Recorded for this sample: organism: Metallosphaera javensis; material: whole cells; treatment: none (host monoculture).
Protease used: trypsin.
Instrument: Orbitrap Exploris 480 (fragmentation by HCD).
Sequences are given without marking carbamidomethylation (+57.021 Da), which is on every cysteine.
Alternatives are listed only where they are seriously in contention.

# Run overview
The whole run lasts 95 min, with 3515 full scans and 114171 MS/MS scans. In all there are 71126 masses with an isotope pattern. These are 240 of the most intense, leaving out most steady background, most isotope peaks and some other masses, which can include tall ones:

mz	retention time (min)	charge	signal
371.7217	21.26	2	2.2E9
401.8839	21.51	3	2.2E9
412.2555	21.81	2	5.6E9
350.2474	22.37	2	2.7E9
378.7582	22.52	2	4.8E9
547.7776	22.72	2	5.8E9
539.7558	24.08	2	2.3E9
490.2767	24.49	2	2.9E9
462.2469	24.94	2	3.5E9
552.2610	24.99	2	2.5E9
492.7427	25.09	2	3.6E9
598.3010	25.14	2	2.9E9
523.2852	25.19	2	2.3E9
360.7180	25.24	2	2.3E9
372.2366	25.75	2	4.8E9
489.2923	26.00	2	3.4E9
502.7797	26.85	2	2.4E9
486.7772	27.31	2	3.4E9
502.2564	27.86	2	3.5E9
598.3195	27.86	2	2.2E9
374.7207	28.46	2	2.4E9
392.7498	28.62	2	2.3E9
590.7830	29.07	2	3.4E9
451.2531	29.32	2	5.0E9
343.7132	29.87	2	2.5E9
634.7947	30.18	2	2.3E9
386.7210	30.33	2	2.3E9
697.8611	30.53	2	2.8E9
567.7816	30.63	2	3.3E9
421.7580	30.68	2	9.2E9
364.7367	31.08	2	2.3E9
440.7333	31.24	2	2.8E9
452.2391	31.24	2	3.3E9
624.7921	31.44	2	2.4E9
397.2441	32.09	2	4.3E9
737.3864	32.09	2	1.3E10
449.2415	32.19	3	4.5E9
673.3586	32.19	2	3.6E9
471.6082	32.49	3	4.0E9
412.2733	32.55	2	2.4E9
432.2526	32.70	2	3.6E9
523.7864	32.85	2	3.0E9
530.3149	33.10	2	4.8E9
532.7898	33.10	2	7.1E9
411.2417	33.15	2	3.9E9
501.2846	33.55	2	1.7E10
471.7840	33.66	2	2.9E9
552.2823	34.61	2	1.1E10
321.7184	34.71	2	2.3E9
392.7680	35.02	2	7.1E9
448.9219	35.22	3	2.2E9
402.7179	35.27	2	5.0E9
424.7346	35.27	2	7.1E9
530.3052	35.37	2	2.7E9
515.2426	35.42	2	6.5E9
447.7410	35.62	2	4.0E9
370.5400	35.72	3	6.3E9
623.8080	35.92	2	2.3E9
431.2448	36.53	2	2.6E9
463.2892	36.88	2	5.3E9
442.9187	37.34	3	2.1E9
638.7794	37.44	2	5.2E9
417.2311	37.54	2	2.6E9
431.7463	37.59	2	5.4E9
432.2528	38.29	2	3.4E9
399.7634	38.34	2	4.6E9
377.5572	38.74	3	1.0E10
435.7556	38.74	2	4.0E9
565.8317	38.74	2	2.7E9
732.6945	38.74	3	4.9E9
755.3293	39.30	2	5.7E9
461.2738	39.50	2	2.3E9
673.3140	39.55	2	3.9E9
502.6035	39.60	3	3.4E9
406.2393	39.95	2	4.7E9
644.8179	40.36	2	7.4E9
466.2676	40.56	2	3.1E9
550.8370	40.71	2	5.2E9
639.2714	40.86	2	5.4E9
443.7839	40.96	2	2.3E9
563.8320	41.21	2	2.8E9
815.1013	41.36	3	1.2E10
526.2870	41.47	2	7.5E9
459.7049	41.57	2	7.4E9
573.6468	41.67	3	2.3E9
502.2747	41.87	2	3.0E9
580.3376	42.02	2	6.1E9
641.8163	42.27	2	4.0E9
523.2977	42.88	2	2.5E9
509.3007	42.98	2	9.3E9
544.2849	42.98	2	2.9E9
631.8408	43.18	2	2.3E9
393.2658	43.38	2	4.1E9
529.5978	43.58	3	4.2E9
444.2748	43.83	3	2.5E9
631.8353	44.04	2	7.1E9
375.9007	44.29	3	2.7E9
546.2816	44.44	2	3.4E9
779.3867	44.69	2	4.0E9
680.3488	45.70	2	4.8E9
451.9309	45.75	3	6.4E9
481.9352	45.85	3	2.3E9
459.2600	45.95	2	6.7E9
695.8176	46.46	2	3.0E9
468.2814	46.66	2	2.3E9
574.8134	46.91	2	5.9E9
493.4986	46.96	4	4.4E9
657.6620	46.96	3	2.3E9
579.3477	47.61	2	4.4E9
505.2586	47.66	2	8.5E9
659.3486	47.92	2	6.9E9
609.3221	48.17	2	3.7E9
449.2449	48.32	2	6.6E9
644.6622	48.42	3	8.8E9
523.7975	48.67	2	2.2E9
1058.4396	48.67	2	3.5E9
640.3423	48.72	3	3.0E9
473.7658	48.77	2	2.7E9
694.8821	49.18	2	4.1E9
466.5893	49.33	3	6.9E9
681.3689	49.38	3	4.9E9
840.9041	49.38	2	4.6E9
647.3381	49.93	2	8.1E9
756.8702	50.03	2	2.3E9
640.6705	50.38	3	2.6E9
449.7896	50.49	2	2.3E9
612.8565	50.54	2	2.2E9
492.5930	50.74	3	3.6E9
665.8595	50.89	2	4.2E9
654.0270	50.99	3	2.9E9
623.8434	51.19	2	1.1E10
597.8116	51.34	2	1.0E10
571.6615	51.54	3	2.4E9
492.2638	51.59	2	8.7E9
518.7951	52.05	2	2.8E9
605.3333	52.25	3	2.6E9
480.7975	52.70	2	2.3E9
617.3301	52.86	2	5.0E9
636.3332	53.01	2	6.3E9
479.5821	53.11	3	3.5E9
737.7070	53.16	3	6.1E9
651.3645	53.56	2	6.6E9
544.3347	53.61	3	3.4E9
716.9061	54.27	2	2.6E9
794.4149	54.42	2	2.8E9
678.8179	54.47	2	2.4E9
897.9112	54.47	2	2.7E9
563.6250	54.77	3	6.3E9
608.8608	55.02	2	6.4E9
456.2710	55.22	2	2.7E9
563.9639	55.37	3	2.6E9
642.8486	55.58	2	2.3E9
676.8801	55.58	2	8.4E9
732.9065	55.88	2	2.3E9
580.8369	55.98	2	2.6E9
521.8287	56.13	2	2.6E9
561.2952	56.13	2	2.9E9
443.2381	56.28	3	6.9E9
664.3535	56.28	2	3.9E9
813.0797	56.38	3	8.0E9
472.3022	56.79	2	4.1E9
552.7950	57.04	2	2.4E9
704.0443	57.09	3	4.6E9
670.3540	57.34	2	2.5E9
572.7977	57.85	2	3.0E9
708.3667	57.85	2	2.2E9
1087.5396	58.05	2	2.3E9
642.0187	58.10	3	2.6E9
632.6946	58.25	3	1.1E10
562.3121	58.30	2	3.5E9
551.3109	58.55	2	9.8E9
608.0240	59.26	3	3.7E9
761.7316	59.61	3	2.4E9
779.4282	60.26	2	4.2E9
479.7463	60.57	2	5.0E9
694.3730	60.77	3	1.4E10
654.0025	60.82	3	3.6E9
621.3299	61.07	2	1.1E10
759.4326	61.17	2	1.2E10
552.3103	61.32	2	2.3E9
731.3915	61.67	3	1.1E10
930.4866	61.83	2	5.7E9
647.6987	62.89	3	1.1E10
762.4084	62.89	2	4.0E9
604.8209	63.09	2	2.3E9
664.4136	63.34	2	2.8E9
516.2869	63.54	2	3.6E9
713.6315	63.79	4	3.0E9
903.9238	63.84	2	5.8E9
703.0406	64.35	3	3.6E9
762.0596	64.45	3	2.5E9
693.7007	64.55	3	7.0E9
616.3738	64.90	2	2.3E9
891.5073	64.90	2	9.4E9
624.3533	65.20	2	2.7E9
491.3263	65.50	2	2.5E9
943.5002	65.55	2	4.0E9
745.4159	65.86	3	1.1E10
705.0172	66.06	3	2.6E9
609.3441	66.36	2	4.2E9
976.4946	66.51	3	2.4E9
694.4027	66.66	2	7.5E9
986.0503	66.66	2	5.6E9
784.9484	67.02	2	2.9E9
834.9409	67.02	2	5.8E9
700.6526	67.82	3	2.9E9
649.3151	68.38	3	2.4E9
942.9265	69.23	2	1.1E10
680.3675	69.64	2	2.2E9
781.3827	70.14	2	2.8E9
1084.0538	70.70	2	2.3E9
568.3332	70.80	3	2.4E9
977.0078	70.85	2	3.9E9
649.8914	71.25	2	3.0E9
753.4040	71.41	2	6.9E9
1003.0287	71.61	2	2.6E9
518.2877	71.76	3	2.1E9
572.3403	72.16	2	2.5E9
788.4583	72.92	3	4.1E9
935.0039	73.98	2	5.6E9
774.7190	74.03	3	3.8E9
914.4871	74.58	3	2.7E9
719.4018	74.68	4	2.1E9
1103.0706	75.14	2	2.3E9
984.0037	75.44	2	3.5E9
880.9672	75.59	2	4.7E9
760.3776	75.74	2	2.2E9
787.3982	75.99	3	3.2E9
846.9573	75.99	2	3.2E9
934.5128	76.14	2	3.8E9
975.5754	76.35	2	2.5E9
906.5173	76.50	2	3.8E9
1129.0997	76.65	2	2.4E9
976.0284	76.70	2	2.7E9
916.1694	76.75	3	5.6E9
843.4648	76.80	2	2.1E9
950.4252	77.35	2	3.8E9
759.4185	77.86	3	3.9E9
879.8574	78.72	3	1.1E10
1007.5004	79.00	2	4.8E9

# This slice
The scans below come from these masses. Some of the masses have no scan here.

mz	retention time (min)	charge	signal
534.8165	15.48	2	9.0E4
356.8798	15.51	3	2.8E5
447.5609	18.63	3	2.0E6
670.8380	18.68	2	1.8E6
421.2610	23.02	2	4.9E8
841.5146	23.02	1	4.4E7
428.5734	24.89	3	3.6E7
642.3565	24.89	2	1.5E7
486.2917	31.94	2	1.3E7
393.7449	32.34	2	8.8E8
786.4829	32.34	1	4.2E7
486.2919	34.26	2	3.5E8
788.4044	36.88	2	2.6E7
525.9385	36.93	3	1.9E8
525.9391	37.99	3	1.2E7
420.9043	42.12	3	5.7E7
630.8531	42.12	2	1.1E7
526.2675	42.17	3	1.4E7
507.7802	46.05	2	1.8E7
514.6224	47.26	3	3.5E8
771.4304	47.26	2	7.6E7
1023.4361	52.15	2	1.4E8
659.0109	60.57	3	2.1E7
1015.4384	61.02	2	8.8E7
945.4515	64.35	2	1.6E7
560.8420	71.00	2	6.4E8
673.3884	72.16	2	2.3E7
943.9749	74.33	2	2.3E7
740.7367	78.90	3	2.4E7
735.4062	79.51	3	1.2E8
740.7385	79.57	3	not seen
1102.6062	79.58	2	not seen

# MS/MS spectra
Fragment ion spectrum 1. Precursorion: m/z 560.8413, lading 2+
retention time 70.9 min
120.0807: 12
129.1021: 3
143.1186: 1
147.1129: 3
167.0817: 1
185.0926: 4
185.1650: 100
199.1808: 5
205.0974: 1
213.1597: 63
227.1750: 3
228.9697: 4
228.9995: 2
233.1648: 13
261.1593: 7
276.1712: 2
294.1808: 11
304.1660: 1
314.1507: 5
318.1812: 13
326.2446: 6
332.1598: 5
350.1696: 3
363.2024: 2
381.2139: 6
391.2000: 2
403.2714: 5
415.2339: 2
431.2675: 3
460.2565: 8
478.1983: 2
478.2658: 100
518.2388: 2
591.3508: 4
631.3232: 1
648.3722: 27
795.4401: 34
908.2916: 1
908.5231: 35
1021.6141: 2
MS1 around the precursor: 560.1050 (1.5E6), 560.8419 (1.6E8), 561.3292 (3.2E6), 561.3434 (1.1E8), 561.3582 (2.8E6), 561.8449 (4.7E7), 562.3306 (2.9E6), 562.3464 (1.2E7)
Ion assignments: 147.1129 = y1 | 294.1808 = y2 | 381.2139 = y3 | 478.2658 = y4 | 591.3508 = y5 | 648.3722 = y6 | 795.4401 = y7 | 908.5231 = y8 | 1021.6141 = y9 | 213.1597 = b2 | 326.2446 = b3 | 129.1021 = y1-H2O | 276.1712 = y2-H2O | 363.2024 = y3-H2O | 460.2565 = y4-H2O | 185.1650 = a2 | 167.0817 = PS-H2O internal | 185.0926 = PS internal | 199.1808 = IL-CO internal | 205.0974 = FG internal | 227.1750 = IL internal | 233.1648 = LF-CO internal | 261.1593 = LF internal | 314.1507 = PSF-H2O internal | 318.1812 = LFG internal | 332.1598 = PSF internal | 415.2339 = FGIP internal | 431.2675 = ILFG internal | 120.0807 = imm. F
Top candidate: VILFGIPSFK (99%)

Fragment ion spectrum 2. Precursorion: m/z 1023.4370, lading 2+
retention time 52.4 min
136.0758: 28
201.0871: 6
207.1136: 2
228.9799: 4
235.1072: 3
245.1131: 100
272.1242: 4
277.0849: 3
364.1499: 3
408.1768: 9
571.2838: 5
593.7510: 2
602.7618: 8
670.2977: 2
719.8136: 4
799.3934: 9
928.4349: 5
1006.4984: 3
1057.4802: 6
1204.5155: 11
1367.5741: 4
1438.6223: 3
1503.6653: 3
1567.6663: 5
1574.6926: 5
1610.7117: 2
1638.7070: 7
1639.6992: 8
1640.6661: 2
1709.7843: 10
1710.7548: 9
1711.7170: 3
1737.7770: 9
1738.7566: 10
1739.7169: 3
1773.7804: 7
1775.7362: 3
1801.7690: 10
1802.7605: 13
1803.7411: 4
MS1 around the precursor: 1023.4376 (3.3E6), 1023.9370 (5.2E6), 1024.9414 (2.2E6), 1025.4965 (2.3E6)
Ion assignments: 245.1131 = y2 | 408.1768 = y3 | 571.2838 = b5 | 799.3934 = b7 | 928.4349 = b8 | 1057.4802 = b9 | 1204.5155 = b10 | 602.7618 = b10++ | 1367.5741 = b11 | 1438.6223 = b12 | 719.8136 = b12++ | 1567.6663 = b13 | 1638.7070 = b14 | 1801.7690 = b15 | 593.7510 = b10-H2O++ | 1503.6653 = b13-CH4SO | 1574.6926 = b14-CH4SO | 1610.7117 = a14 | 201.0871 = AE internal | 207.1136 = YA-CO internal | 235.1072 = YA internal | 272.1242 = AEA internal | 277.0849 = EM[Oxidation] internal | 364.1499 = YAE internal | 136.0758 = imm. Y | 1639.6992 = b14 isotope | 1802.7605 = b15 isotope
Top candidate: GIREDLDEEM[Oxidation]YAEAYPE (99%)

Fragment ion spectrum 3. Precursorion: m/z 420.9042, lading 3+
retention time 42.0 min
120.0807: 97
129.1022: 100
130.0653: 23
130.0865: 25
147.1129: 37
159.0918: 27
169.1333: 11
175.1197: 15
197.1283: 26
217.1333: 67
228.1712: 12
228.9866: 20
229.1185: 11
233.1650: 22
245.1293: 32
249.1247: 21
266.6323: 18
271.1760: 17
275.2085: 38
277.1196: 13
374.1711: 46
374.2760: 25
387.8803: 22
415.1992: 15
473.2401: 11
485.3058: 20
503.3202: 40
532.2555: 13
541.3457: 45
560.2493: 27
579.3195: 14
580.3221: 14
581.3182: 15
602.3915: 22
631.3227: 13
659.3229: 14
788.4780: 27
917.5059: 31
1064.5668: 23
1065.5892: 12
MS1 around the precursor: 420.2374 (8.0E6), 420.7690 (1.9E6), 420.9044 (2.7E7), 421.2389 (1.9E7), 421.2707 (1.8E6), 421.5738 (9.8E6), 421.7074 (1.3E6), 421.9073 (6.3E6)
Ion assignments: 147.1129 = y1 | 275.2085 = y2 | 374.2760 = y3 | 503.3202 = y4 | 602.3915 = y5 | 917.5059 = y7 | 1064.5668 = y8 | 581.3182 = y9++ | 387.8803 = y9+++ | 197.1283 = b2 | 473.2401 = b4 | 659.3229 = b5 | 129.1022 = y1-H2O | 130.0865 = y1-NH3 | 485.3058 = y4-H2O | 169.1333 = a2 | 631.3227 = a5 | 217.1333 = PF-CO internal | 228.1712 = VK internal | 229.1185 = VE internal | 245.1293 = PF internal | 249.1247 = FE-CO internal | 277.1196 = FE internal | 374.1711 = PFE internal | 415.1992 = EWV internal | 560.2493 = PFEW internal | 120.0807 = imm. F | 159.0918 = imm. W
Top candidate: VPFEWVEVKK (99%)

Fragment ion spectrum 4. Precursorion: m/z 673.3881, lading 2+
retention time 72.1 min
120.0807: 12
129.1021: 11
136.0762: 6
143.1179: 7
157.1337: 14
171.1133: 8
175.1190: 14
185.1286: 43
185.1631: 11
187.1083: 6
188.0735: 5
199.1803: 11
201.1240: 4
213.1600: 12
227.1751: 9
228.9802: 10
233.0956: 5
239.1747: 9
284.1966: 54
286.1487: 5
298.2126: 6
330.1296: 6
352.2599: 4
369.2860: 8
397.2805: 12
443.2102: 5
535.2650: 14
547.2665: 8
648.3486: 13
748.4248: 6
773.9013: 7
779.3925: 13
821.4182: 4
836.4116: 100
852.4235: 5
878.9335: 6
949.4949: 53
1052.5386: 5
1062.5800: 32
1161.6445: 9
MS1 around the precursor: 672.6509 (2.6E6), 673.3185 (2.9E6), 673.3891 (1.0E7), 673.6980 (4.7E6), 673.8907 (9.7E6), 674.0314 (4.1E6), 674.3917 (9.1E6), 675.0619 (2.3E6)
Ion assignments: 175.1190 = y1 | 535.2650 = y4 | 648.3486 = y5 | 779.3925 = y6 | 836.4116 = y7 | 949.4949 = y8 | 1062.5800 = y9 | 1161.6445 = y10 | 185.1286 = b2 | 284.1966 = b3 | 397.2805 = b4 | 286.1487 = y2-NH3 | 157.1337 = a2 | 369.2860 = a4 | 143.1179 = AV-CO internal | 171.1133 = AV internal | 185.1631 = VL-CO internal | 199.1803 = LL-CO internal | 213.1600 = VL internal | 227.1751 = LL internal | 233.0956 = TM internal
Top candidate: LAVLLGMITMQR (99%)

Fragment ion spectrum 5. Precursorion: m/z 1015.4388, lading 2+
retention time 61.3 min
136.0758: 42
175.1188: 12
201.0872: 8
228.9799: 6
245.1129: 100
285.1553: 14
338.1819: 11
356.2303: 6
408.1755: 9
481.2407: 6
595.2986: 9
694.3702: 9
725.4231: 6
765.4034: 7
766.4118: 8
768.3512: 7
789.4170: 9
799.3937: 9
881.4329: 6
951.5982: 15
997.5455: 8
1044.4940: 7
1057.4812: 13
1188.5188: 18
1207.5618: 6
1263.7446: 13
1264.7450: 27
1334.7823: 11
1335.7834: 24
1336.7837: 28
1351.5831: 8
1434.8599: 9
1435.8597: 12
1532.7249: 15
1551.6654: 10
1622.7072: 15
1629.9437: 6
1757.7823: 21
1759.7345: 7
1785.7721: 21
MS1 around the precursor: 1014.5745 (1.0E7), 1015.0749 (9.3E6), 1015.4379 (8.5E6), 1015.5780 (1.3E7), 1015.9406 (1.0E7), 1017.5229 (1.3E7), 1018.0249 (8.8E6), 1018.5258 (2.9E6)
Compared with scan 2, this peptide measures about 16.00 Da lighter. The peaks in common include that scan's b7, b9, y2 and y3. Shifted by that mass: that scan's b10 to 1188.5188, b11 to 1351.5831, b13 to 1551.6654, b14 to 1622.7072, b15 to 1785.7721.
Ion assignments: 245.1129 = y2 | 408.1755 = y3 | 799.3937 = b7 | 1057.4812 = b9 | 1188.5188 = b10 | 1351.5831 = b11 | 1551.6654 = b13 | 1622.7072 = b14 | 1785.7721 = b15 | 201.0872 = AE internal | 136.0758 = imm. Y
Top candidate: GIREDLDEEMYAEAYPE (90%)
Likely also present: GLMVGHVAPEAAVGGPIALIR (2+, m/z 1014.57): 175.1188 = y1 | 595.2986 = b6 | 694.3702 = b7 | 765.4034 = b8 | 1263.7446 = y13 | 1334.7823 = y14

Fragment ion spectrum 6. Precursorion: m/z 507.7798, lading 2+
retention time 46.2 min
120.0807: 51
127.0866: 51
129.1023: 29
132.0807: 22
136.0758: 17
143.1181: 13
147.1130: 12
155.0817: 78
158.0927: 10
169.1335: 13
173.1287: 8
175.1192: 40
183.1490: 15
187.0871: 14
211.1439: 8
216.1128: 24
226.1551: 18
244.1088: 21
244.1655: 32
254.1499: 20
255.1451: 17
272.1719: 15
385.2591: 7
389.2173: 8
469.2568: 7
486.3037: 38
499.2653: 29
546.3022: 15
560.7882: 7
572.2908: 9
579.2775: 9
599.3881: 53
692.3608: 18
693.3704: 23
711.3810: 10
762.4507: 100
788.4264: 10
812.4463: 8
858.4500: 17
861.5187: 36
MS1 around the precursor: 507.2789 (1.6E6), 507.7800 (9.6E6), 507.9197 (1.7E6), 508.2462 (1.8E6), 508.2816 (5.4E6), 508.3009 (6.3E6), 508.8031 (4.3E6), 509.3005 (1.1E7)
Ion assignments: no ion series assigned
Top candidate: no reliable match

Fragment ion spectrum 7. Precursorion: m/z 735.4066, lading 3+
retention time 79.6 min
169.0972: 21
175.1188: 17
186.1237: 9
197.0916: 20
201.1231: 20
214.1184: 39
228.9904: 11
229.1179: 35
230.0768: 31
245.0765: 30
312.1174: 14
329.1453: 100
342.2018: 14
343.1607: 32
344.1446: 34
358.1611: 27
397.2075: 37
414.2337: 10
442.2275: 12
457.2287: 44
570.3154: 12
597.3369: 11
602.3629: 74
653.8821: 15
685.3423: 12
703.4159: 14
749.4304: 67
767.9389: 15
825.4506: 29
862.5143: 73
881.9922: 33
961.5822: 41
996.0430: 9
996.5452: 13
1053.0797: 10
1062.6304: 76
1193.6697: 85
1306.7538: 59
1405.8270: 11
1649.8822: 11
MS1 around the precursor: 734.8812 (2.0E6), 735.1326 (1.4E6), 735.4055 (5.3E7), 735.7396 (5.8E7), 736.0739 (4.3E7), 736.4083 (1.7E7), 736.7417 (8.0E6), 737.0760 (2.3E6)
Ion assignments: 175.1188 = y1 | 602.3629 = y5 | 749.4304 = y6 | 862.5143 = y7 | 961.5822 = y8 | 1062.6304 = y9 | 1193.6697 = y10 | 597.3369 = y10++ | 1306.7538 = y11 | 653.8821 = y11++ | 1405.8270 = y12 | 703.4159 = y12++ | 767.9389 = y13++ | 1649.8822 = y14 | 825.4506 = y14++ | 881.9922 = y15++ | 996.0430 = y17++ | 214.1184 = b2 | 329.1453 = b3 | 442.2275 = b4 | 197.0916 = b2-NH3 | 312.1174 = b3-NH3 | 186.1237 = a2 | 414.2337 = a4 | 201.1231 = TV internal | 229.1179 = DL internal | 230.0768 = ND internal | 245.0765 = DE internal | 342.2018 = DLL internal | 343.1607 = NDL internal | 344.1446 = DEV internal | 358.1611 = LDE internal | 457.2287 = DLLD internal | 996.5452 = y17++ isotope
Top candidate: VNDLLDEVIMTVLFPSTK[Methyl]R (85%) or anything else (15%)

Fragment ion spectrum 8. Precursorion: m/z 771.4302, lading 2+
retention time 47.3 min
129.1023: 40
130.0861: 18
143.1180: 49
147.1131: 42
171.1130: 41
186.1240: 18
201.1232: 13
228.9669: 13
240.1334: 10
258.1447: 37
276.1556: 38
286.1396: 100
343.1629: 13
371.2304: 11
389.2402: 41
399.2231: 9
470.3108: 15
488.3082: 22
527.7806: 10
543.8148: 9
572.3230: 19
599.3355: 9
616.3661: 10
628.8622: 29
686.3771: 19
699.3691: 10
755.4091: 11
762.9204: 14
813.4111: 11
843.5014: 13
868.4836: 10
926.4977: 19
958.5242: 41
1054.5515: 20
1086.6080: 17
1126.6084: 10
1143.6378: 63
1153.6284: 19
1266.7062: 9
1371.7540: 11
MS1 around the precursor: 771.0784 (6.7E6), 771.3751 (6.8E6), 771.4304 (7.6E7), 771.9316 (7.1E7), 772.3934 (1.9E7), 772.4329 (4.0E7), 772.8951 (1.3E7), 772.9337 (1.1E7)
Ion assignments: 147.1131 = y1 | 276.1556 = y2 | 389.2402 = y3 | 488.3082 = y4 | 616.3661 = y5 | 843.5014 = y7 | 958.5242 = y8 | 1086.6080 = y9 | 543.8148 = y9++ | 1143.6378 = y10 | 572.3230 = y10++ | 628.8622 = y11++ | 1371.7540 = y12 | 686.3771 = y12++ | 171.1130 = b2 | 286.1396 = b3 | 399.2231 = b4 | 699.3691 = b7 | 813.4111 = b8 | 926.4977 = b9 | 1054.5515 = b10 | 527.7806 = b10++ | 1153.6284 = b11 | 1266.7062 = b12 | 129.1023 = y1-H2O | 130.0861 = y1-NH3 | 371.2304 = y3-H2O | 599.3355 = y5-NH3 | 1126.6084 = y10-NH3 | 143.1180 = a2 | 258.1447 = a3 | 762.9204 = precursor-NH3++ | 186.1240 = GK internal | 343.1629 = DNL internal
Top candidate: GLDLGKDNLQVLEK (99%)

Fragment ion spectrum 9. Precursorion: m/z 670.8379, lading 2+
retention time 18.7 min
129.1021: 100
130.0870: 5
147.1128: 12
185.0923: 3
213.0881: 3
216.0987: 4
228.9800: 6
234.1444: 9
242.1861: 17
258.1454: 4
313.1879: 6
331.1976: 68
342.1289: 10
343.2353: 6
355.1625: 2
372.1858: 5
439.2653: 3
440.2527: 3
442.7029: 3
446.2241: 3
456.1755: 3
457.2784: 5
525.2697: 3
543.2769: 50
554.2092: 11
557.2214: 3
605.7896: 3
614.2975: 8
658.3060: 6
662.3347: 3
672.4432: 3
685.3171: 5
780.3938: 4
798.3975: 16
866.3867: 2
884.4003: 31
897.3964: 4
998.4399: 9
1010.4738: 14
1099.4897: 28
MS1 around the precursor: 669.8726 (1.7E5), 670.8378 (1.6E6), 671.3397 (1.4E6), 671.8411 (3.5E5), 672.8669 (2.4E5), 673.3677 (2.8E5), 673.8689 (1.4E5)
Ion assignments: 147.1128 = y1 | 234.1444 = y2 | 331.1976 = y3 | 446.2241 = y4 | 543.2769 = y5 | 658.3060 = y6 | 884.4003 = y8 | 442.7029 = y8++ | 998.4399 = y9 | 1099.4897 = y10 | 614.2975 = y11++ | 242.1861 = b2 | 343.2353 = b3 | 457.2784 = b4 | 798.3975 = b7 | 1010.4738 = b9 | 129.1021 = y1-H2O | 130.0870 = y1-NH3 | 313.1879 = y3-H2O | 525.2697 = y5-H2O | 866.3867 = y8-H2O | 439.2653 = b4-H2O | 440.2527 = b4-NH3 | 780.3938 = b7-H2O | 185.0923 = PS internal | 213.0881 = DP internal | 216.0987 = TN internal | 342.1289 = PED internal | 456.1755 = NPED internal | 554.2092 = PEDPD internal
Top candidate: IKTNPEDPDPSK (99%)

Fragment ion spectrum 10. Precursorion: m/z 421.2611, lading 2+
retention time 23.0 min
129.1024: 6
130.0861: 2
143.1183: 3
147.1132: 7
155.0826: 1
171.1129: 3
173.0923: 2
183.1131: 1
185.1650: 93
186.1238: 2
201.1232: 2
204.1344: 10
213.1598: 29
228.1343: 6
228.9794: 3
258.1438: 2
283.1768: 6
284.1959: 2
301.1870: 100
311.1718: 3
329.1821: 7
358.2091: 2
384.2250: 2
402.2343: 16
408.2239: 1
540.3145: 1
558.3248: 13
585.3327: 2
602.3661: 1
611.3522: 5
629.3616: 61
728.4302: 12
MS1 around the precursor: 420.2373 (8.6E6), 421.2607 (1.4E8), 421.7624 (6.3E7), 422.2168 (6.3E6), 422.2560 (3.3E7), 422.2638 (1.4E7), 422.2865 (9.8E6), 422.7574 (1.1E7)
Ion assignments: 147.1132 = y1 | 204.1344 = y2 | 301.1870 = y3 | 402.2343 = y4 | 558.3248 = y6 | 629.3616 = y7 | 728.4302 = y8 | 213.1598 = b2 | 284.1959 = b3 | 129.1024 = y1-H2O | 130.0861 = y1-NH3 | 186.1238 = y2-H2O | 283.1768 = y3-H2O | 384.2250 = y4-H2O | 540.3145 = y6-H2O | 611.3522 = y7-H2O | 185.1650 = a2 | 143.1183 = VA-CO internal | 155.0826 = PG internal | 171.1129 = VA internal | 183.1131 = VT-H2O internal | 201.1232 = VT internal | 228.1343 = VAG internal | 258.1438 = GVT internal | 329.1821 = AGVT internal
Top candidate: IVAGVTPGK (99%)

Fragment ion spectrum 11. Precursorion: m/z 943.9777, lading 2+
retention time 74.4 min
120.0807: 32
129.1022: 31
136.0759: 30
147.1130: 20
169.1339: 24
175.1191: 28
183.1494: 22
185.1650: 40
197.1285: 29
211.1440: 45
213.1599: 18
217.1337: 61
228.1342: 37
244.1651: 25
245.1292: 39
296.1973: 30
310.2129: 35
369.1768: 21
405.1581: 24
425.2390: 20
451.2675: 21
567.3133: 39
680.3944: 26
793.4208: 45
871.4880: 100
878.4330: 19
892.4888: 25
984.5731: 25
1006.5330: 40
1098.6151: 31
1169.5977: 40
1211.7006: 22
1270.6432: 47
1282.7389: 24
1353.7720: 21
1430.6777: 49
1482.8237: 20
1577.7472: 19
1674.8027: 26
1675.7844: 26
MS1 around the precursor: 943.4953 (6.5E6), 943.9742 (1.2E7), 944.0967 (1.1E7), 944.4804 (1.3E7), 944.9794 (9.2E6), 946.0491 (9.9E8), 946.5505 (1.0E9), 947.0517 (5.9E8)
Ion assignments: 175.1191 = y1 | 451.2675 = y3 | 793.4208 = y6 | 892.4888 = y7 | 1006.5330 = y8 | 1169.5977 = y9 | 1270.6432 = y10 | 1430.6777 = y11 | 1577.7472 = y12 | 1674.8027 = y13 | 213.1599 = b2 | 310.2129 = b3 | 185.1650 = a2 | 405.1581 = PFC internal | 120.0807 = imm. F | 136.0759 = imm. Y
Top candidate: VIPFCTYNVLNDLYR (99%)

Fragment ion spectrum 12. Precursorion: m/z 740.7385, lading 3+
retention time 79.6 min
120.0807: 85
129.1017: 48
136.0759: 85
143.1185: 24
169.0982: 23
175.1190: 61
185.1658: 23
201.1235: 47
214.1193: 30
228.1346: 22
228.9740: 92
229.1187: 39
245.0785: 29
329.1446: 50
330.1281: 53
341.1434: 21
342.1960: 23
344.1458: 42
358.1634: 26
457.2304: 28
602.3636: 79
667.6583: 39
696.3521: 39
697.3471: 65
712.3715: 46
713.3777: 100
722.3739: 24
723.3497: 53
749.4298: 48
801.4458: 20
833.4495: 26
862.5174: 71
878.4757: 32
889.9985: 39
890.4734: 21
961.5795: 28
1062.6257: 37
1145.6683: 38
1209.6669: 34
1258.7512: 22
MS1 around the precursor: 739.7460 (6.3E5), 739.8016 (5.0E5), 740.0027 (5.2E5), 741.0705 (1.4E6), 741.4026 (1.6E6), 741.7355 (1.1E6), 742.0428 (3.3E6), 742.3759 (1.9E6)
Against scan 7, this peptide measures about 16.00 Da heavier. The peaks in common include that scan's b2, b3, y1, y5, y6, y7, y8 and y9. Shifted by that mass, divided by the ion's charge: scan 7's y10 to 1209.6669, y14++ to 833.4495, y15++ to 889.9985.
Ion assignments: 175.1190 = y1 | 602.3636 = y5 | 749.4298 = y6 | 862.5174 = y7 | 961.5795 = y8 | 1062.6257 = y9 | 1209.6669 = y10 | 833.4495 = y14++ | 889.9985 = y15++ | 214.1193 = b2 | 329.1446 = b3 | 1145.6683 = y10-CH4SO | 1258.7512 = y11-CH4SO | 801.4458 = y14-CH4SO++ | 344.1458 = DEV internal | 358.1634 = LDE internal | 457.2304 = DLLD internal | 120.0807 = imm. F
Top candidate: VNDLLDEVIM[Oxidation]TVLFPSTK[Methyl]R (85%) or anything else (15%)

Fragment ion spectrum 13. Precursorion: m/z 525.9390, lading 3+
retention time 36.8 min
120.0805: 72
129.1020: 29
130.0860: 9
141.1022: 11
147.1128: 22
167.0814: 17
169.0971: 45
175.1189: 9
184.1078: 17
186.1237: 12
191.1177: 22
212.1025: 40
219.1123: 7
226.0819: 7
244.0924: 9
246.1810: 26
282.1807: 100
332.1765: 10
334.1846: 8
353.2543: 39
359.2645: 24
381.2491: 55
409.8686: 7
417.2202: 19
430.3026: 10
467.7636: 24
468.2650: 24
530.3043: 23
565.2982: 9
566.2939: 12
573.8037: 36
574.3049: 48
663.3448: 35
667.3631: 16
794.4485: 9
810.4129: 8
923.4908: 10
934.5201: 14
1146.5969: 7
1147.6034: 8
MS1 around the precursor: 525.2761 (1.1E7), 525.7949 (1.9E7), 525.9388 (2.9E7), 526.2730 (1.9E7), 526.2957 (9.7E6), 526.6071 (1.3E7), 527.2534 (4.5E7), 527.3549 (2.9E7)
Ion assignments: 175.1189 = y1 | 417.2202 = y4 | 530.3043 = y5 | 667.3631 = y6 | 334.1846 = y6++ | 934.5201 = y9 | 467.7636 = y9++ | 1146.5969 = y11 | 573.8037 = y11++ | 219.1123 = b2 | 191.1177 = a2 | 120.0805 = imm. F | 468.2650 = y9++ isotope | 574.3049 = y11++ isotope | 1147.6034 = y11 isotope
Top candidate: FAPNPDGPLHLGNAR (99%)

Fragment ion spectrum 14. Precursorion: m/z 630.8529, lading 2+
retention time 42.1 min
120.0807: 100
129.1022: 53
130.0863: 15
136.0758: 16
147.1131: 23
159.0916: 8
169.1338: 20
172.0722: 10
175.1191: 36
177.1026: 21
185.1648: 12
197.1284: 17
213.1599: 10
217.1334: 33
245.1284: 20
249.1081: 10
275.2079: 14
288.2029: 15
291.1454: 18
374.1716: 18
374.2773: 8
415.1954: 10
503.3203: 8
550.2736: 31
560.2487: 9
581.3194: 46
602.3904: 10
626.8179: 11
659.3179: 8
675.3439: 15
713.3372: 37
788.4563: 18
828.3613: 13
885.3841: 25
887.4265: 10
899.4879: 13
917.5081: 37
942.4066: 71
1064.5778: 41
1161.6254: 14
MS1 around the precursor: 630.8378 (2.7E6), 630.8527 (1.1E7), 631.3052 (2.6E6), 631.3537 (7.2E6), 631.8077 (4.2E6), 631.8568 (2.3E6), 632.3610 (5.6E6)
Same neutral mass as scan 3, at another charge and at about the same time. The peaks in common include that scan's y1, y2, y3, y4, y5, y7, y8 and y9++.
Ion assignments: 147.1131 = y1 | 275.2079 = y2 | 374.2773 = y3 | 503.3203 = y4 | 602.3904 = y5 | 788.4563 = y6 | 917.5081 = y7 | 1064.5778 = y8 | 1161.6254 = y9 | 581.3194 = y9++ | 197.1284 = b2 | 659.3179 = b5 | 887.4265 = b7 | 129.1022 = y1-H2O | 130.0863 = y1-NH3 | 899.4879 = y7-H2O | 169.1338 = a2 | 217.1334 = PF-CO internal | 245.1284 = PF internal | 374.1716 = PFE internal | 415.1954 = EWV internal | 560.2487 = PFEW internal | 120.0807 = imm. F | 159.0916 = imm. W
Top candidate: VPFEWVEVKK (99%)

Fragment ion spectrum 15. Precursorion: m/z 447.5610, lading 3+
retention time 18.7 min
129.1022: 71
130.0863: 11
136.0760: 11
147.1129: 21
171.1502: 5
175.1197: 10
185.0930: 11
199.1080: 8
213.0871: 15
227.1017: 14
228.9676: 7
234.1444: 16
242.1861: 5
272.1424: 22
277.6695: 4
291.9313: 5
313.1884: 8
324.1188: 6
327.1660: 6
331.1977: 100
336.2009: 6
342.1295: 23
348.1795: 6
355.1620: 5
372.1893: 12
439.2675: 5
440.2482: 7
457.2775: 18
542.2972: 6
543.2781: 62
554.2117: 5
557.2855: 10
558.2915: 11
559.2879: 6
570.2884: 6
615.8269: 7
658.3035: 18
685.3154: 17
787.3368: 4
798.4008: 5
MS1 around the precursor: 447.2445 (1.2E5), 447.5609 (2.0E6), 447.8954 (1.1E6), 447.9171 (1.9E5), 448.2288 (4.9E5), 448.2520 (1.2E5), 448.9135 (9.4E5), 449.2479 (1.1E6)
Same neutral mass as scan 9, in a different charge state and at about the same time. Shared peaks include that scan's b2, b4, b7, y1, y2, y3, y5 and y6.
Ion assignments: 147.1129 = y1 | 234.1444 = y2 | 331.1977 = y3 | 543.2781 = y5 | 272.1424 = y5++ | 658.3035 = y6 | 242.1861 = b2 | 457.2775 = b4 | 277.6695 = b5++ | 798.4008 = b7 | 129.1022 = y1-H2O | 130.0863 = y1-NH3 | 313.1884 = y3-H2O | 439.2675 = b4-H2O | 440.2482 = b4-NH3 | 185.0930 = PS internal | 199.1080 = PE-CO internal | 213.0871 = DP internal | 227.1017 = PE internal | 324.1188 = PED-H2O internal | 342.1295 = PED internal | 554.2117 = PEDPD internal
Top candidate: IKTNPEDPDPSK (99%)

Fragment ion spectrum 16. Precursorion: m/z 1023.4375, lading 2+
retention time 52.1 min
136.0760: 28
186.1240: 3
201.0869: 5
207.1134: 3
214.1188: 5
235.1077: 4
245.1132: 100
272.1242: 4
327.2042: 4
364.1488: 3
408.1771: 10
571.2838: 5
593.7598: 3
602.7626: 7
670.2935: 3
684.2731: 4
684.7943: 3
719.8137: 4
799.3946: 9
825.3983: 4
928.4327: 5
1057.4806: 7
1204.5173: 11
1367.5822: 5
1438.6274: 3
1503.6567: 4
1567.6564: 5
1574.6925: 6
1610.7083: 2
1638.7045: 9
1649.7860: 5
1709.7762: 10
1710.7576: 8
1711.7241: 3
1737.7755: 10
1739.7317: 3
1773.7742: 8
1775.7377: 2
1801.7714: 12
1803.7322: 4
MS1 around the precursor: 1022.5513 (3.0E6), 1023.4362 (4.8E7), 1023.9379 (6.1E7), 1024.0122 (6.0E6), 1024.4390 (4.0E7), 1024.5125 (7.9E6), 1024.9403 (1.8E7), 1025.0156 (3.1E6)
The same precursor as scan 2 and at about the same time. Recurring here: scan 2's b11, b12, b12++, b13, b14, b15, y2 and y3.
Ion assignments: 245.1132 = y2 | 408.1771 = y3 | 571.2838 = b5 | 799.3946 = b7 | 928.4327 = b8 | 1057.4806 = b9 | 1204.5173 = b10 | 602.7626 = b10++ | 1367.5822 = b11 | 1438.6274 = b12 | 719.8137 = b12++ | 1567.6564 = b13 | 1638.7045 = b14 | 1801.7714 = b15 | 593.7598 = b10-H2O++ | 1503.6567 = b13-CH4SO | 1574.6925 = b14-CH4SO | 1610.7083 = a14 | 1773.7742 = a15 | 201.0869 = AE internal | 207.1134 = YA-CO internal | 235.1077 = YA internal | 272.1242 = AEA internal | 364.1488 = YAE internal | 136.0760 = imm. Y
Top candidate: GIREDLDEEM[Oxidation]YAEAYPE (99%)

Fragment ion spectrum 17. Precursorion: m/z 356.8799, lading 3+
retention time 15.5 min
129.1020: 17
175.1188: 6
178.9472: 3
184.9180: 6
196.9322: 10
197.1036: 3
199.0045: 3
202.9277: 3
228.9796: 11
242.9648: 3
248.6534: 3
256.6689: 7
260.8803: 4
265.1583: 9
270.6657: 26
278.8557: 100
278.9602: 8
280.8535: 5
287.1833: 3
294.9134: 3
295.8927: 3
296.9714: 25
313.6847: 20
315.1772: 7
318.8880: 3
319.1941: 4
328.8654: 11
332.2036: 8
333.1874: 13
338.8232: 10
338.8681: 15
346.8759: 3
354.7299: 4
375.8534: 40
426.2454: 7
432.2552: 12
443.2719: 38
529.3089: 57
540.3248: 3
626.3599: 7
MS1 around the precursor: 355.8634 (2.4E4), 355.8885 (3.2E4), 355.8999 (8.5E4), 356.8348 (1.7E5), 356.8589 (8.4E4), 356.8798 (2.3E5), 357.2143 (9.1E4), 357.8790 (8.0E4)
Ion assignments: 175.1188 = y1 | 333.1874 = y3 | 432.2552 = y4 | 529.3089 = y5 | 265.1583 = y5++ | 626.3599 = y6 | 313.6847 = y6++ | 315.1772 = b3 | 443.2719 = b4 | 540.3248 = b5 | 270.6657 = b5++ | 319.1941 = b6++ | 197.1036 = b2-NH3 | 426.2454 = b4-NH3 | 287.1833 = a3
Top candidate: RGTKPPVSAR (99%)

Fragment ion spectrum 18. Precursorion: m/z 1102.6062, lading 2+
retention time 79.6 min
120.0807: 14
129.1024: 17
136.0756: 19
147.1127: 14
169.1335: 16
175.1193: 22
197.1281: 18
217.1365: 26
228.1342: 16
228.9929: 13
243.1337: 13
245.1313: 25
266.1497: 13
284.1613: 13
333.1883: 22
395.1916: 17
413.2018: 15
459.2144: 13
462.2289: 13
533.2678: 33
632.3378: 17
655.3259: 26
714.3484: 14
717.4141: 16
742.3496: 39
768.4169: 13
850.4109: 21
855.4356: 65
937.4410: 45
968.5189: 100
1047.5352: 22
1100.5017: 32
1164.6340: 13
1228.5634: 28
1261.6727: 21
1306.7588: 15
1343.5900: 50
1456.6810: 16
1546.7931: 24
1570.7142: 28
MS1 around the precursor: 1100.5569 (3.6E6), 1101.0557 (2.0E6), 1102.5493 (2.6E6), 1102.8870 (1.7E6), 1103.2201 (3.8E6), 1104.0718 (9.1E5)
Ion assignments: 175.1193 = y1 | 1306.7588 = y11 | 120.0807 = imm. F
Top candidate: VNDLLDEVIMTVLFPSTK[Methyl]R (20%) or VPVQIHTGAGDRDIKLELSR (20%) or anything else (60%)

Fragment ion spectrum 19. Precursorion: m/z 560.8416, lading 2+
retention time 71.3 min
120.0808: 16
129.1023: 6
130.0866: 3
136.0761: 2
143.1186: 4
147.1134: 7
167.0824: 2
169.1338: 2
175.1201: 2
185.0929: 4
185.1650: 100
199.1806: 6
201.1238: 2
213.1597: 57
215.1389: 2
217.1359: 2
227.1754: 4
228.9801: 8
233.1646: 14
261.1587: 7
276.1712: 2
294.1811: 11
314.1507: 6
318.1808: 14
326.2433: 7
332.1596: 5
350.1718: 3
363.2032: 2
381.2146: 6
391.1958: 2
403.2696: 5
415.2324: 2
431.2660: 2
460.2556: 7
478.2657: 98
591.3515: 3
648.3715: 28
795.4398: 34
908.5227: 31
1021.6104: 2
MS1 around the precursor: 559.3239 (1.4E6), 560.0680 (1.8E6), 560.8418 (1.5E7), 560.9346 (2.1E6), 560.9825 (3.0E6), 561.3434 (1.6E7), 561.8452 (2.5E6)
The same precursor as scan 1 and at about the same time. Recurring here: scan 1's y2, y3, y4, y5, y6, y7, y8 and y9.
Ion assignments: 147.1134 = y1 | 294.1811 = y2 | 381.2146 = y3 | 478.2657 = y4 | 591.3515 = y5 | 648.3715 = y6 | 795.4398 = y7 | 908.5227 = y8 | 1021.6104 = y9 | 213.1597 = b2 | 326.2433 = b3 | 129.1023 = y1-H2O | 130.0866 = y1-NH3 | 276.1712 = y2-H2O | 363.2032 = y3-H2O | 460.2556 = y4-H2O | 185.1650 = a2 | 167.0824 = PS-H2O internal | 185.0929 = PS internal | 199.1806 = IL-CO internal | 227.1754 = IL internal | 233.1646 = LF-CO internal | 261.1587 = LF internal | 314.1507 = PSF-H2O internal | 318.1808 = LFG internal | 332.1596 = PSF internal | 415.2324 = FGIP internal | 431.2660 = ILFG internal | 120.0808 = imm. F
Top candidate: VILFGIPSFK (99%)

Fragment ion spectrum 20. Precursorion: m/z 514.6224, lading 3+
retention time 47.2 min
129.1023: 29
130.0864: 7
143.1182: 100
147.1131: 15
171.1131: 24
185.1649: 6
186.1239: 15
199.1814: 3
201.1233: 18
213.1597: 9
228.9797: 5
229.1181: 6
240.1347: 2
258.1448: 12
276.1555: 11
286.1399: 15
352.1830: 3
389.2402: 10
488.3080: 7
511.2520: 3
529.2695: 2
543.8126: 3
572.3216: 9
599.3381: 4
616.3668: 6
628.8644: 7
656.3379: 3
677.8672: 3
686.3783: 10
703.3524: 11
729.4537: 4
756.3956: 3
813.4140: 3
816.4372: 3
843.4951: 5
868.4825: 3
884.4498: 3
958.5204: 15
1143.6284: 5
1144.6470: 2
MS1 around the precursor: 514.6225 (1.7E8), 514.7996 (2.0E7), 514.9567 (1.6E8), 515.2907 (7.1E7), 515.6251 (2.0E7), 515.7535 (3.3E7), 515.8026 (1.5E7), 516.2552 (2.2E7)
The same neutral mass as scan 8, in a different charge state and at about the same time. The peaks in common include that scan's y5, y7, y8, y9++, y10, y10++, y11++ and y12++.
Ion assignments: 147.1131 = y1 | 276.1555 = y2 | 389.2402 = y3 | 488.3080 = y4 | 616.3668 = y5 | 729.4537 = y6 | 843.4951 = y7 | 958.5204 = y8 | 543.8126 = y9++ | 1143.6284 = y10 | 572.3216 = y10++ | 628.8644 = y11++ | 686.3783 = y12++ | 171.1131 = b2 | 286.1399 = b3 | 813.4140 = b8 | 129.1023 = y1-H2O | 130.0864 = y1-NH3 | 599.3381 = y5-NH3 | 677.8672 = y12-NH3++ | 143.1182 = a2 | 258.1448 = a3 | 185.1649 = VL-CO internal | 186.1239 = GK internal | 201.1233 = LD-CO internal | 213.1597 = VL internal | 229.1181 = LD internal
Top candidate: GLDLGKDNLQVLEK (99%)

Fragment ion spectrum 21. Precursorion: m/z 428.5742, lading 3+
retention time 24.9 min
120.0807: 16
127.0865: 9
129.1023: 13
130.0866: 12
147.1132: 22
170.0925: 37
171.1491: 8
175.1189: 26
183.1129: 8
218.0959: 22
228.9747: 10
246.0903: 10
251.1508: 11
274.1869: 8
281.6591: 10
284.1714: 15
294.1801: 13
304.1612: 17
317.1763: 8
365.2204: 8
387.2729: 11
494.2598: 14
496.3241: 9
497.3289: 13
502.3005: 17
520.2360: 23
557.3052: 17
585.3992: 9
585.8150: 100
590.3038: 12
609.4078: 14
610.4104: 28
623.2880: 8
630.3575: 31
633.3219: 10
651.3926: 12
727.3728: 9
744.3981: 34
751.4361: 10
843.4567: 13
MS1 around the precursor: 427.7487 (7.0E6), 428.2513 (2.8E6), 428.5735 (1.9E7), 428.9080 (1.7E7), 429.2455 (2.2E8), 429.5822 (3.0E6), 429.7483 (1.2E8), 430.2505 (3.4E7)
Ion assignments: 175.1189 = y1 | 304.1612 = y2 | 520.2360 = y4 | 633.3219 = y5 | 843.4567 = y7 | 557.3052 = y9++ | 585.8150 = y10++ | 651.3926 = b6
Top candidate: LGNRPLLSEER (99%)

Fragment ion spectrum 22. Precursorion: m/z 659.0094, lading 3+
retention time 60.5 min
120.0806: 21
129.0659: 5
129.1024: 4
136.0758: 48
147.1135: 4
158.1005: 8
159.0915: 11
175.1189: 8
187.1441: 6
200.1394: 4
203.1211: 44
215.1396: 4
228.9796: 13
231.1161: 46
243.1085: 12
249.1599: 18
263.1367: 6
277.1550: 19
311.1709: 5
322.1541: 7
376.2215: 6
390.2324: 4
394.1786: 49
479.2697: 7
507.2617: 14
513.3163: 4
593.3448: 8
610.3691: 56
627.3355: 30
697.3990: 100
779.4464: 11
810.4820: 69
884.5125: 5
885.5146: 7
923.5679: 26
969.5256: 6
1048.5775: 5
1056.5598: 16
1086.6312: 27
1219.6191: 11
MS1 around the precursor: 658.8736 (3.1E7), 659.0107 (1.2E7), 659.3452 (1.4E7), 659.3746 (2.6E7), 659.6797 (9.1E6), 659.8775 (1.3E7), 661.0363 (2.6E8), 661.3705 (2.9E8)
Ion assignments: 175.1189 = y1 | 627.3355 = y5 | 969.5256 = y8 | 1056.5598 = y9 | 1219.6191 = y10 | 129.0659 = b2 | 243.1085 = b3 | 120.0806 = imm. F | 136.0758 = imm. Y | 159.0915 = imm. W
Top candidate: GANLTIWYSTQIPHFAR (90%)

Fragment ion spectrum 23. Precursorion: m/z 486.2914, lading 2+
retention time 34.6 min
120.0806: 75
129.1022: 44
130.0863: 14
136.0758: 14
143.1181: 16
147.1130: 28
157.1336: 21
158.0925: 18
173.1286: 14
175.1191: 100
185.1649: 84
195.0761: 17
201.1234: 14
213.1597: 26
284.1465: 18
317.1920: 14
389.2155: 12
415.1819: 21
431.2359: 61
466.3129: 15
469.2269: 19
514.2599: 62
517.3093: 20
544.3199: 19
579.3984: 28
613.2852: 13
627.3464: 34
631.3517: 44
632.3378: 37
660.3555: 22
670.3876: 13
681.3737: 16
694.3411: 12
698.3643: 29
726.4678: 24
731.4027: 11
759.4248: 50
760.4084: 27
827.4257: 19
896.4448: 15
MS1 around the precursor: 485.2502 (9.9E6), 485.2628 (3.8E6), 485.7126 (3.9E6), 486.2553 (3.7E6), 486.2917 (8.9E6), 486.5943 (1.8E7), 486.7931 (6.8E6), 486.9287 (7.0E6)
Ion assignments: 147.1130 = y1 | 660.3555 = y6 | 759.4248 = y7 | 213.1597 = b2 | 129.1022 = y1-H2O | 130.0863 = y1-NH3 | 185.1649 = a2 | 415.1819 = VADE internal
Top candidate: VIVADEVVK (99%)
Likely also present: LRDEIAESLNAAR (3+, m/z 486.59): 175.1191 = y1 | 317.1920 = y3 | 431.2359 = y4 | 514.2599 = b4 | 544.3199 = y5 | 627.3464 = b5 | 631.3517 = y6 | 827.4257 = b7

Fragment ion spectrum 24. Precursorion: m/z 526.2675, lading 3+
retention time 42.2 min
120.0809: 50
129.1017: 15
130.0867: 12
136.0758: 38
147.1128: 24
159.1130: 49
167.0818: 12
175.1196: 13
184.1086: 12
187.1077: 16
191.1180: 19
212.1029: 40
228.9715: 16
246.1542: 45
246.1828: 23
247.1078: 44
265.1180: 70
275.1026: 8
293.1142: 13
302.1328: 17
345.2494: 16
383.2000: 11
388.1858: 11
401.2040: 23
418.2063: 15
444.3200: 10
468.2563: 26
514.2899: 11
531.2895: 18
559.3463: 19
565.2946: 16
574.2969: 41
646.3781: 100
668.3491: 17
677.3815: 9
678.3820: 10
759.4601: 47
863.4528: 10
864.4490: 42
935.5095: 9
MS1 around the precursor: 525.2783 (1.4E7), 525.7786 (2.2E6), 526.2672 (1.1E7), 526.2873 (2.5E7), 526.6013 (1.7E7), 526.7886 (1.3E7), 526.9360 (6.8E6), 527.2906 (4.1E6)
Compared with scan 13, this peptide measures about 0.99 Da heavier. Shared peaks include scan 13's y1. Moved by the same mass, divided by the ion's charge: that scan's y4 to 418.2063, y5 to 531.2895, y6 to 668.3491, y9 to 935.5095, y9++ to 468.2563.
Ion assignments: 175.1196 = y1 | 246.1542 = y2 | 418.2063 = y4 | 531.2895 = y5 | 668.3491 = y6 | 935.5095 = y9 | 468.2563 = y9++ | 574.2969 = y11++ | 565.2946 = y11-H2O++ | 191.1180 = a2 | 120.0809 = imm. F
Top candidate: FAPNPDGPLHLGN[Deamidated]AR (98%)

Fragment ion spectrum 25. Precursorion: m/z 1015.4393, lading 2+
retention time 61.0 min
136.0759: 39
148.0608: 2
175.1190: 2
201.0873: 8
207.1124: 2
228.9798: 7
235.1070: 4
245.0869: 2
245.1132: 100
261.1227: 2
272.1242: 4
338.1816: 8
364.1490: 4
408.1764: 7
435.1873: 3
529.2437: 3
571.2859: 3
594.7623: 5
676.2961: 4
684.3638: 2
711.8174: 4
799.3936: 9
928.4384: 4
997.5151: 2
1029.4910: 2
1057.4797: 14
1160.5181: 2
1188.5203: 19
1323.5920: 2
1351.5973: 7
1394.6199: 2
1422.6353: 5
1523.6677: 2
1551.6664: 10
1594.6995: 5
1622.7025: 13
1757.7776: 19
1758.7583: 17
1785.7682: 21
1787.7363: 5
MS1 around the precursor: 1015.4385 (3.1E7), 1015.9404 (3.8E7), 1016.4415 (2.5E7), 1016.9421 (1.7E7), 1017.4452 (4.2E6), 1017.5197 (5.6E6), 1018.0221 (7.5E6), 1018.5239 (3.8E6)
Same precursor as scan 5 and at about the same time. Recurring here: scan 5's b9, b10, b11, b13, b14, b15, y2 and y3.
Ion assignments: 148.0608 = y1 | 245.1132 = y2 | 408.1764 = y3 | 571.2859 = b5 | 684.3638 = b6 | 799.3936 = b7 | 928.4384 = b8 | 1057.4797 = b9 | 529.2437 = b9++ | 1188.5203 = b10 | 594.7623 = b10++ | 1351.5973 = b11 | 676.2961 = b11++ | 1422.6353 = b12 | 711.8174 = b12++ | 1551.6664 = b13 | 1622.7025 = b14 | 1785.7682 = b15 | 1029.4910 = a9 | 1323.5920 = a11 | 1394.6199 = a12 | 1523.6677 = a13 | 1594.6995 = a14 | 1757.7776 = a15 | 201.0873 = AE internal | 207.1124 = YA-CO internal | 235.1070 = YA internal | 261.1227 = YP internal | 272.1242 = AEA internal | 364.1490 = YAE internal | 435.1873 = YAEA internal | 136.0759 = imm. Y
Top candidate: GIREDLDEEMYAEAYPE (99%)

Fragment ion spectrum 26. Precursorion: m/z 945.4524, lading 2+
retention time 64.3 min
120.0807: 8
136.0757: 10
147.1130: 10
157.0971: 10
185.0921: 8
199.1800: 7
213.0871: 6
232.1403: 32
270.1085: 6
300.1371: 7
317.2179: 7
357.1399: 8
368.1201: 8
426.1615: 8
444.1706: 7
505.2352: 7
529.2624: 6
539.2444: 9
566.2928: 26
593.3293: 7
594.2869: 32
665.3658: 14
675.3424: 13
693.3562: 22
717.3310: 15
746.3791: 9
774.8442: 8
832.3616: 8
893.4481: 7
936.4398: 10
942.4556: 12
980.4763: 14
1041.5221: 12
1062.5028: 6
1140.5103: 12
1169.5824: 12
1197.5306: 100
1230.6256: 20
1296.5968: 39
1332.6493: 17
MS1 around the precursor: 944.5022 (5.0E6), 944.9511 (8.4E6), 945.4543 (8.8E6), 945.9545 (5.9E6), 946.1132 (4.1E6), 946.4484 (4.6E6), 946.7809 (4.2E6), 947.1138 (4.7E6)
Ion assignments: 232.1403 = y2 | 505.2352 = y5 | 675.3424 = y7 | 746.3791 = y8 | 893.4481 = y9 | 980.4763 = y10 | 1140.5103 = y11 | 1197.5306 = y12 | 1296.5968 = y13 | 717.3310 = y14++ | 774.8442 = y15++ | 832.3616 = y16++ | 594.2869 = b5 | 693.3562 = b6 | 199.1800 = a2 | 566.2928 = a5 | 665.3658 = a6 | 936.4398 = precursor-H2O++ | 157.0971 = VG internal | 368.1201 = DDH internal | 120.0807 = imm. F
Top candidate: LLDDHVGCSFAGLASDGR (65%) or LIDDHVGCSFAGLASDGR (25%)

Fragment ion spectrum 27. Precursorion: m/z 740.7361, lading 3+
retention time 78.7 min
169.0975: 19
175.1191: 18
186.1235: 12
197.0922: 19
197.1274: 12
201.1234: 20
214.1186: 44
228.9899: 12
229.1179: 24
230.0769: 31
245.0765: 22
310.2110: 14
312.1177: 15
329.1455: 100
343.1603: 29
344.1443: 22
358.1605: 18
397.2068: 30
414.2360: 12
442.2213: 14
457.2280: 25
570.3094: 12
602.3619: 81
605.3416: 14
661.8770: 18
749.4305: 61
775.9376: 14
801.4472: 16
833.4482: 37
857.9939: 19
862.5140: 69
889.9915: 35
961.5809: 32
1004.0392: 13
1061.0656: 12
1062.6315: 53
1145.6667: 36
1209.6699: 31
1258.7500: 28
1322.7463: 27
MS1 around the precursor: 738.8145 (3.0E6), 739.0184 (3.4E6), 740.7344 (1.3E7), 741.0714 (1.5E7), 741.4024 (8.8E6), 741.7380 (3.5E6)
Same precursor as scan 12. The peaks in common include that scan's y5, y6, y7, y8, y9, y10, y14++ and y15++.
Ion assignments: 175.1191 = y1 | 602.3619 = y5 | 749.4305 = y6 | 862.5140 = y7 | 961.5809 = y8 | 1062.6315 = y9 | 1209.6699 = y10 | 605.3416 = y10++ | 1322.7463 = y11 | 661.8770 = y11++ | 775.9376 = y13++ | 833.4482 = y14++ | 889.9915 = y15++ | 1004.0392 = y17++ | 1061.0656 = y18++ | 214.1186 = b2 | 329.1455 = b3 | 1145.6667 = y10-CH4SO | 1258.7500 = y11-CH4SO | 801.4472 = y14-CH4SO++ | 857.9939 = y15-CH4SO++ | 197.0922 = b2-NH3 | 312.1177 = b3-NH3 | 186.1235 = a2 | 201.1234 = TV internal | 229.1179 = DL internal | 230.0769 = ND internal | 245.0765 = DE internal | 343.1603 = NDL internal | 344.1443 = DEV internal | 358.1605 = LDE internal | 457.2280 = DLLD internal
Top candidate: VNDLLDEVIM[Oxidation]TVLFPSTK[Methyl]R (85%) or anything else (15%)

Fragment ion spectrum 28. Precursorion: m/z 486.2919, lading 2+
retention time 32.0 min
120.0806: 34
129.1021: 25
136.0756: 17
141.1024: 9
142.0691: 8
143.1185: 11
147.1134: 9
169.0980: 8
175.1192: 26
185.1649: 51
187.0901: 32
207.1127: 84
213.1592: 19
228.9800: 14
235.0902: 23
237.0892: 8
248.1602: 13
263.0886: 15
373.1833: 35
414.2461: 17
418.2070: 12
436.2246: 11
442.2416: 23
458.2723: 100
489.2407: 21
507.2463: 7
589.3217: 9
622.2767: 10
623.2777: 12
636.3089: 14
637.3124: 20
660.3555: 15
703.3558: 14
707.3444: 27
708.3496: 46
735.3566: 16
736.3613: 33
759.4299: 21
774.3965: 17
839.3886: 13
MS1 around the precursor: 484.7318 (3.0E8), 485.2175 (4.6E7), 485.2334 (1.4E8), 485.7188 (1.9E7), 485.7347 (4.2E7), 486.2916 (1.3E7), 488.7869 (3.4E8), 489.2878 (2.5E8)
The same precursor as scan 23, but 3 min earlier. Recurring here: that scan's b2, y1, y6 and y7.
Ion assignments: 147.1134 = y1 | 589.3217 = y5 | 660.3555 = y6 | 759.4299 = y7 | 213.1592 = b2 | 129.1021 = y1-H2O | 185.1649 = a2
Top candidate: VIVADEVVK (90%)

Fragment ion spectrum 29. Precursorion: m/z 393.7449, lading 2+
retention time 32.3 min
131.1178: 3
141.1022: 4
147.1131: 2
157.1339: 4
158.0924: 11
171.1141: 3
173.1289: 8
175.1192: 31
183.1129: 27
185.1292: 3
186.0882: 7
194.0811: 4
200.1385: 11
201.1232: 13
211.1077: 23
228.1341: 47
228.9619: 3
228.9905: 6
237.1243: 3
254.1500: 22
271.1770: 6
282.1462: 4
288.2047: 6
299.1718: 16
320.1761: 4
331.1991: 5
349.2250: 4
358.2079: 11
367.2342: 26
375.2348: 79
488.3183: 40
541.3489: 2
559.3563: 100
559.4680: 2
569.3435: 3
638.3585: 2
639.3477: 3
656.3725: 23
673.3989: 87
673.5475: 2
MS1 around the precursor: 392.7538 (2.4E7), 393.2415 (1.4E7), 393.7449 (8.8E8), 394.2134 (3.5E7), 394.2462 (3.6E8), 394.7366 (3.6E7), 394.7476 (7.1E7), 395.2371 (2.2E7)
Ion assignments: 175.1192 = y1 | 288.2047 = y2 | 375.2348 = y3 | 488.3183 = y4 | 559.3563 = y5 | 673.3989 = y6 | 228.1341 = b2 | 299.1718 = b3 | 158.0924 = y1-NH3 | 358.2079 = y3-NH3 | 541.3489 = y5-H2O | 656.3725 = y6-NH3 | 211.1077 = b2-NH3 | 282.1462 = b3-NH3 | 200.1385 = a2 | 271.1770 = a3 | 157.1339 = AI-CO internal | 173.1289 = IS-CO internal | 183.1129 = IS-H2O internal | 185.1292 = AI internal | 186.0882 = NA internal | 201.1232 = IS internal
Top candidate: LNAISLR (95%)

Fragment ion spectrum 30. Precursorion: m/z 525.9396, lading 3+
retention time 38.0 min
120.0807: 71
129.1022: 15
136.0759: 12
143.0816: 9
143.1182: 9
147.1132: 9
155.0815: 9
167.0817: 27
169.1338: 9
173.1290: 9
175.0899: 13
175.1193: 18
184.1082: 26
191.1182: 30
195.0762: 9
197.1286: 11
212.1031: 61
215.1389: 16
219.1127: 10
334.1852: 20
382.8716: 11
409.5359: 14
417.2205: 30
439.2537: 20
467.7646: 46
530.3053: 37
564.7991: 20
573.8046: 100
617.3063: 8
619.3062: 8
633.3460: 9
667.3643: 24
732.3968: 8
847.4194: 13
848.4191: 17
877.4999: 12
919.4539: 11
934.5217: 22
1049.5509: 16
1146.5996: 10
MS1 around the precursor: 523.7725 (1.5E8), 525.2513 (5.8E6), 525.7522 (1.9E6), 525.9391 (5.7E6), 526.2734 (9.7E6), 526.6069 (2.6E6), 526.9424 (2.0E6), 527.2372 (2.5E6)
Same precursor as scan 13. Shared peaks include scan 13's y4, y5, y6, y6++, y9, y9++, y11 and y11++.
Ion assignments: 175.1193 = y1 | 417.2205 = y4 | 530.3053 = y5 | 667.3643 = y6 | 334.1852 = y6++ | 877.4999 = y8 | 439.2537 = y8++ | 934.5217 = y9 | 467.7646 = y9++ | 1049.5509 = y10 | 1146.5996 = y11 | 573.8046 = y11++ | 219.1127 = b2 | 564.7991 = y11-H2O++ | 191.1182 = a2 | 155.0815 = GP internal | 184.1082 = PN-CO internal | 212.1031 = PN internal | 617.3063 = PDGPLH internal | 120.0807 = imm. F
Top candidate: FAPNPDGPLHLGNAR (99%)

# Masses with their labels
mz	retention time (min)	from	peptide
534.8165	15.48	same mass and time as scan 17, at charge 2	RGTKPPVSAR
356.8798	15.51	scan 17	RGTKPPVSAR
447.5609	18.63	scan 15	IKTNPEDPDPSK
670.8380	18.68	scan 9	IKTNPEDPDPSK
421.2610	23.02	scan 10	IVAGVTPGK
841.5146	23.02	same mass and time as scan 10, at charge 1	IVAGVTPGK
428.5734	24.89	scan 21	LGNRPLLSEER
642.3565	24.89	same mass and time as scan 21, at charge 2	LGNRPLLSEER
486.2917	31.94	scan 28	VIVADEVVK
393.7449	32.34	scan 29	LNAISLR
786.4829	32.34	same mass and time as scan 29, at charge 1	LNAISLR
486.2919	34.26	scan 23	VIVADEVVK
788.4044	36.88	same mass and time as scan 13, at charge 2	FAPNPDGPLHLGNAR
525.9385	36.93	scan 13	FAPNPDGPLHLGNAR
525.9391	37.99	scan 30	FAPNPDGPLHLGNAR
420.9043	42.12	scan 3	VPFEWVEVKK
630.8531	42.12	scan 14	VPFEWVEVKK
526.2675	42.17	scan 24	FAPNPDGPLHLGN[Deamidated]AR
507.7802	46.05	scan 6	no label
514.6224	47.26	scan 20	GLDLGKDNLQVLEK
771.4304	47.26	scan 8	GLDLGKDNLQVLEK
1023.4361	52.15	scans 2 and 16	GIREDLDEEM[Oxidation]YAEAYPE
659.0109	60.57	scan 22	GANLTIWYSTQIPHFAR
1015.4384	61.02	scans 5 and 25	GIREDLDEEMYAEAYPE
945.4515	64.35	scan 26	LLDDHVGCSFAGLASDGR (I or L uncertain)
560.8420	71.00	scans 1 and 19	VILFGIPSFK
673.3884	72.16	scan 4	LAVLLGMITMQR
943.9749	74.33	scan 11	VIPFCTYNVLNDLYR
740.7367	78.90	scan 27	VNDLLDEVIM[Oxidation]TVLFPSTK[Methyl]R
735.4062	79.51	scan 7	VNDLLDEVIMTVLFPSTK[Methyl]R
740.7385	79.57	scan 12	VNDLLDEVIM[Oxidation]TVLFPSTK[Methyl]R
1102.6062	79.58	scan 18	VNDLLDEVIMTVLFPSTK[Methyl]R (only a guess)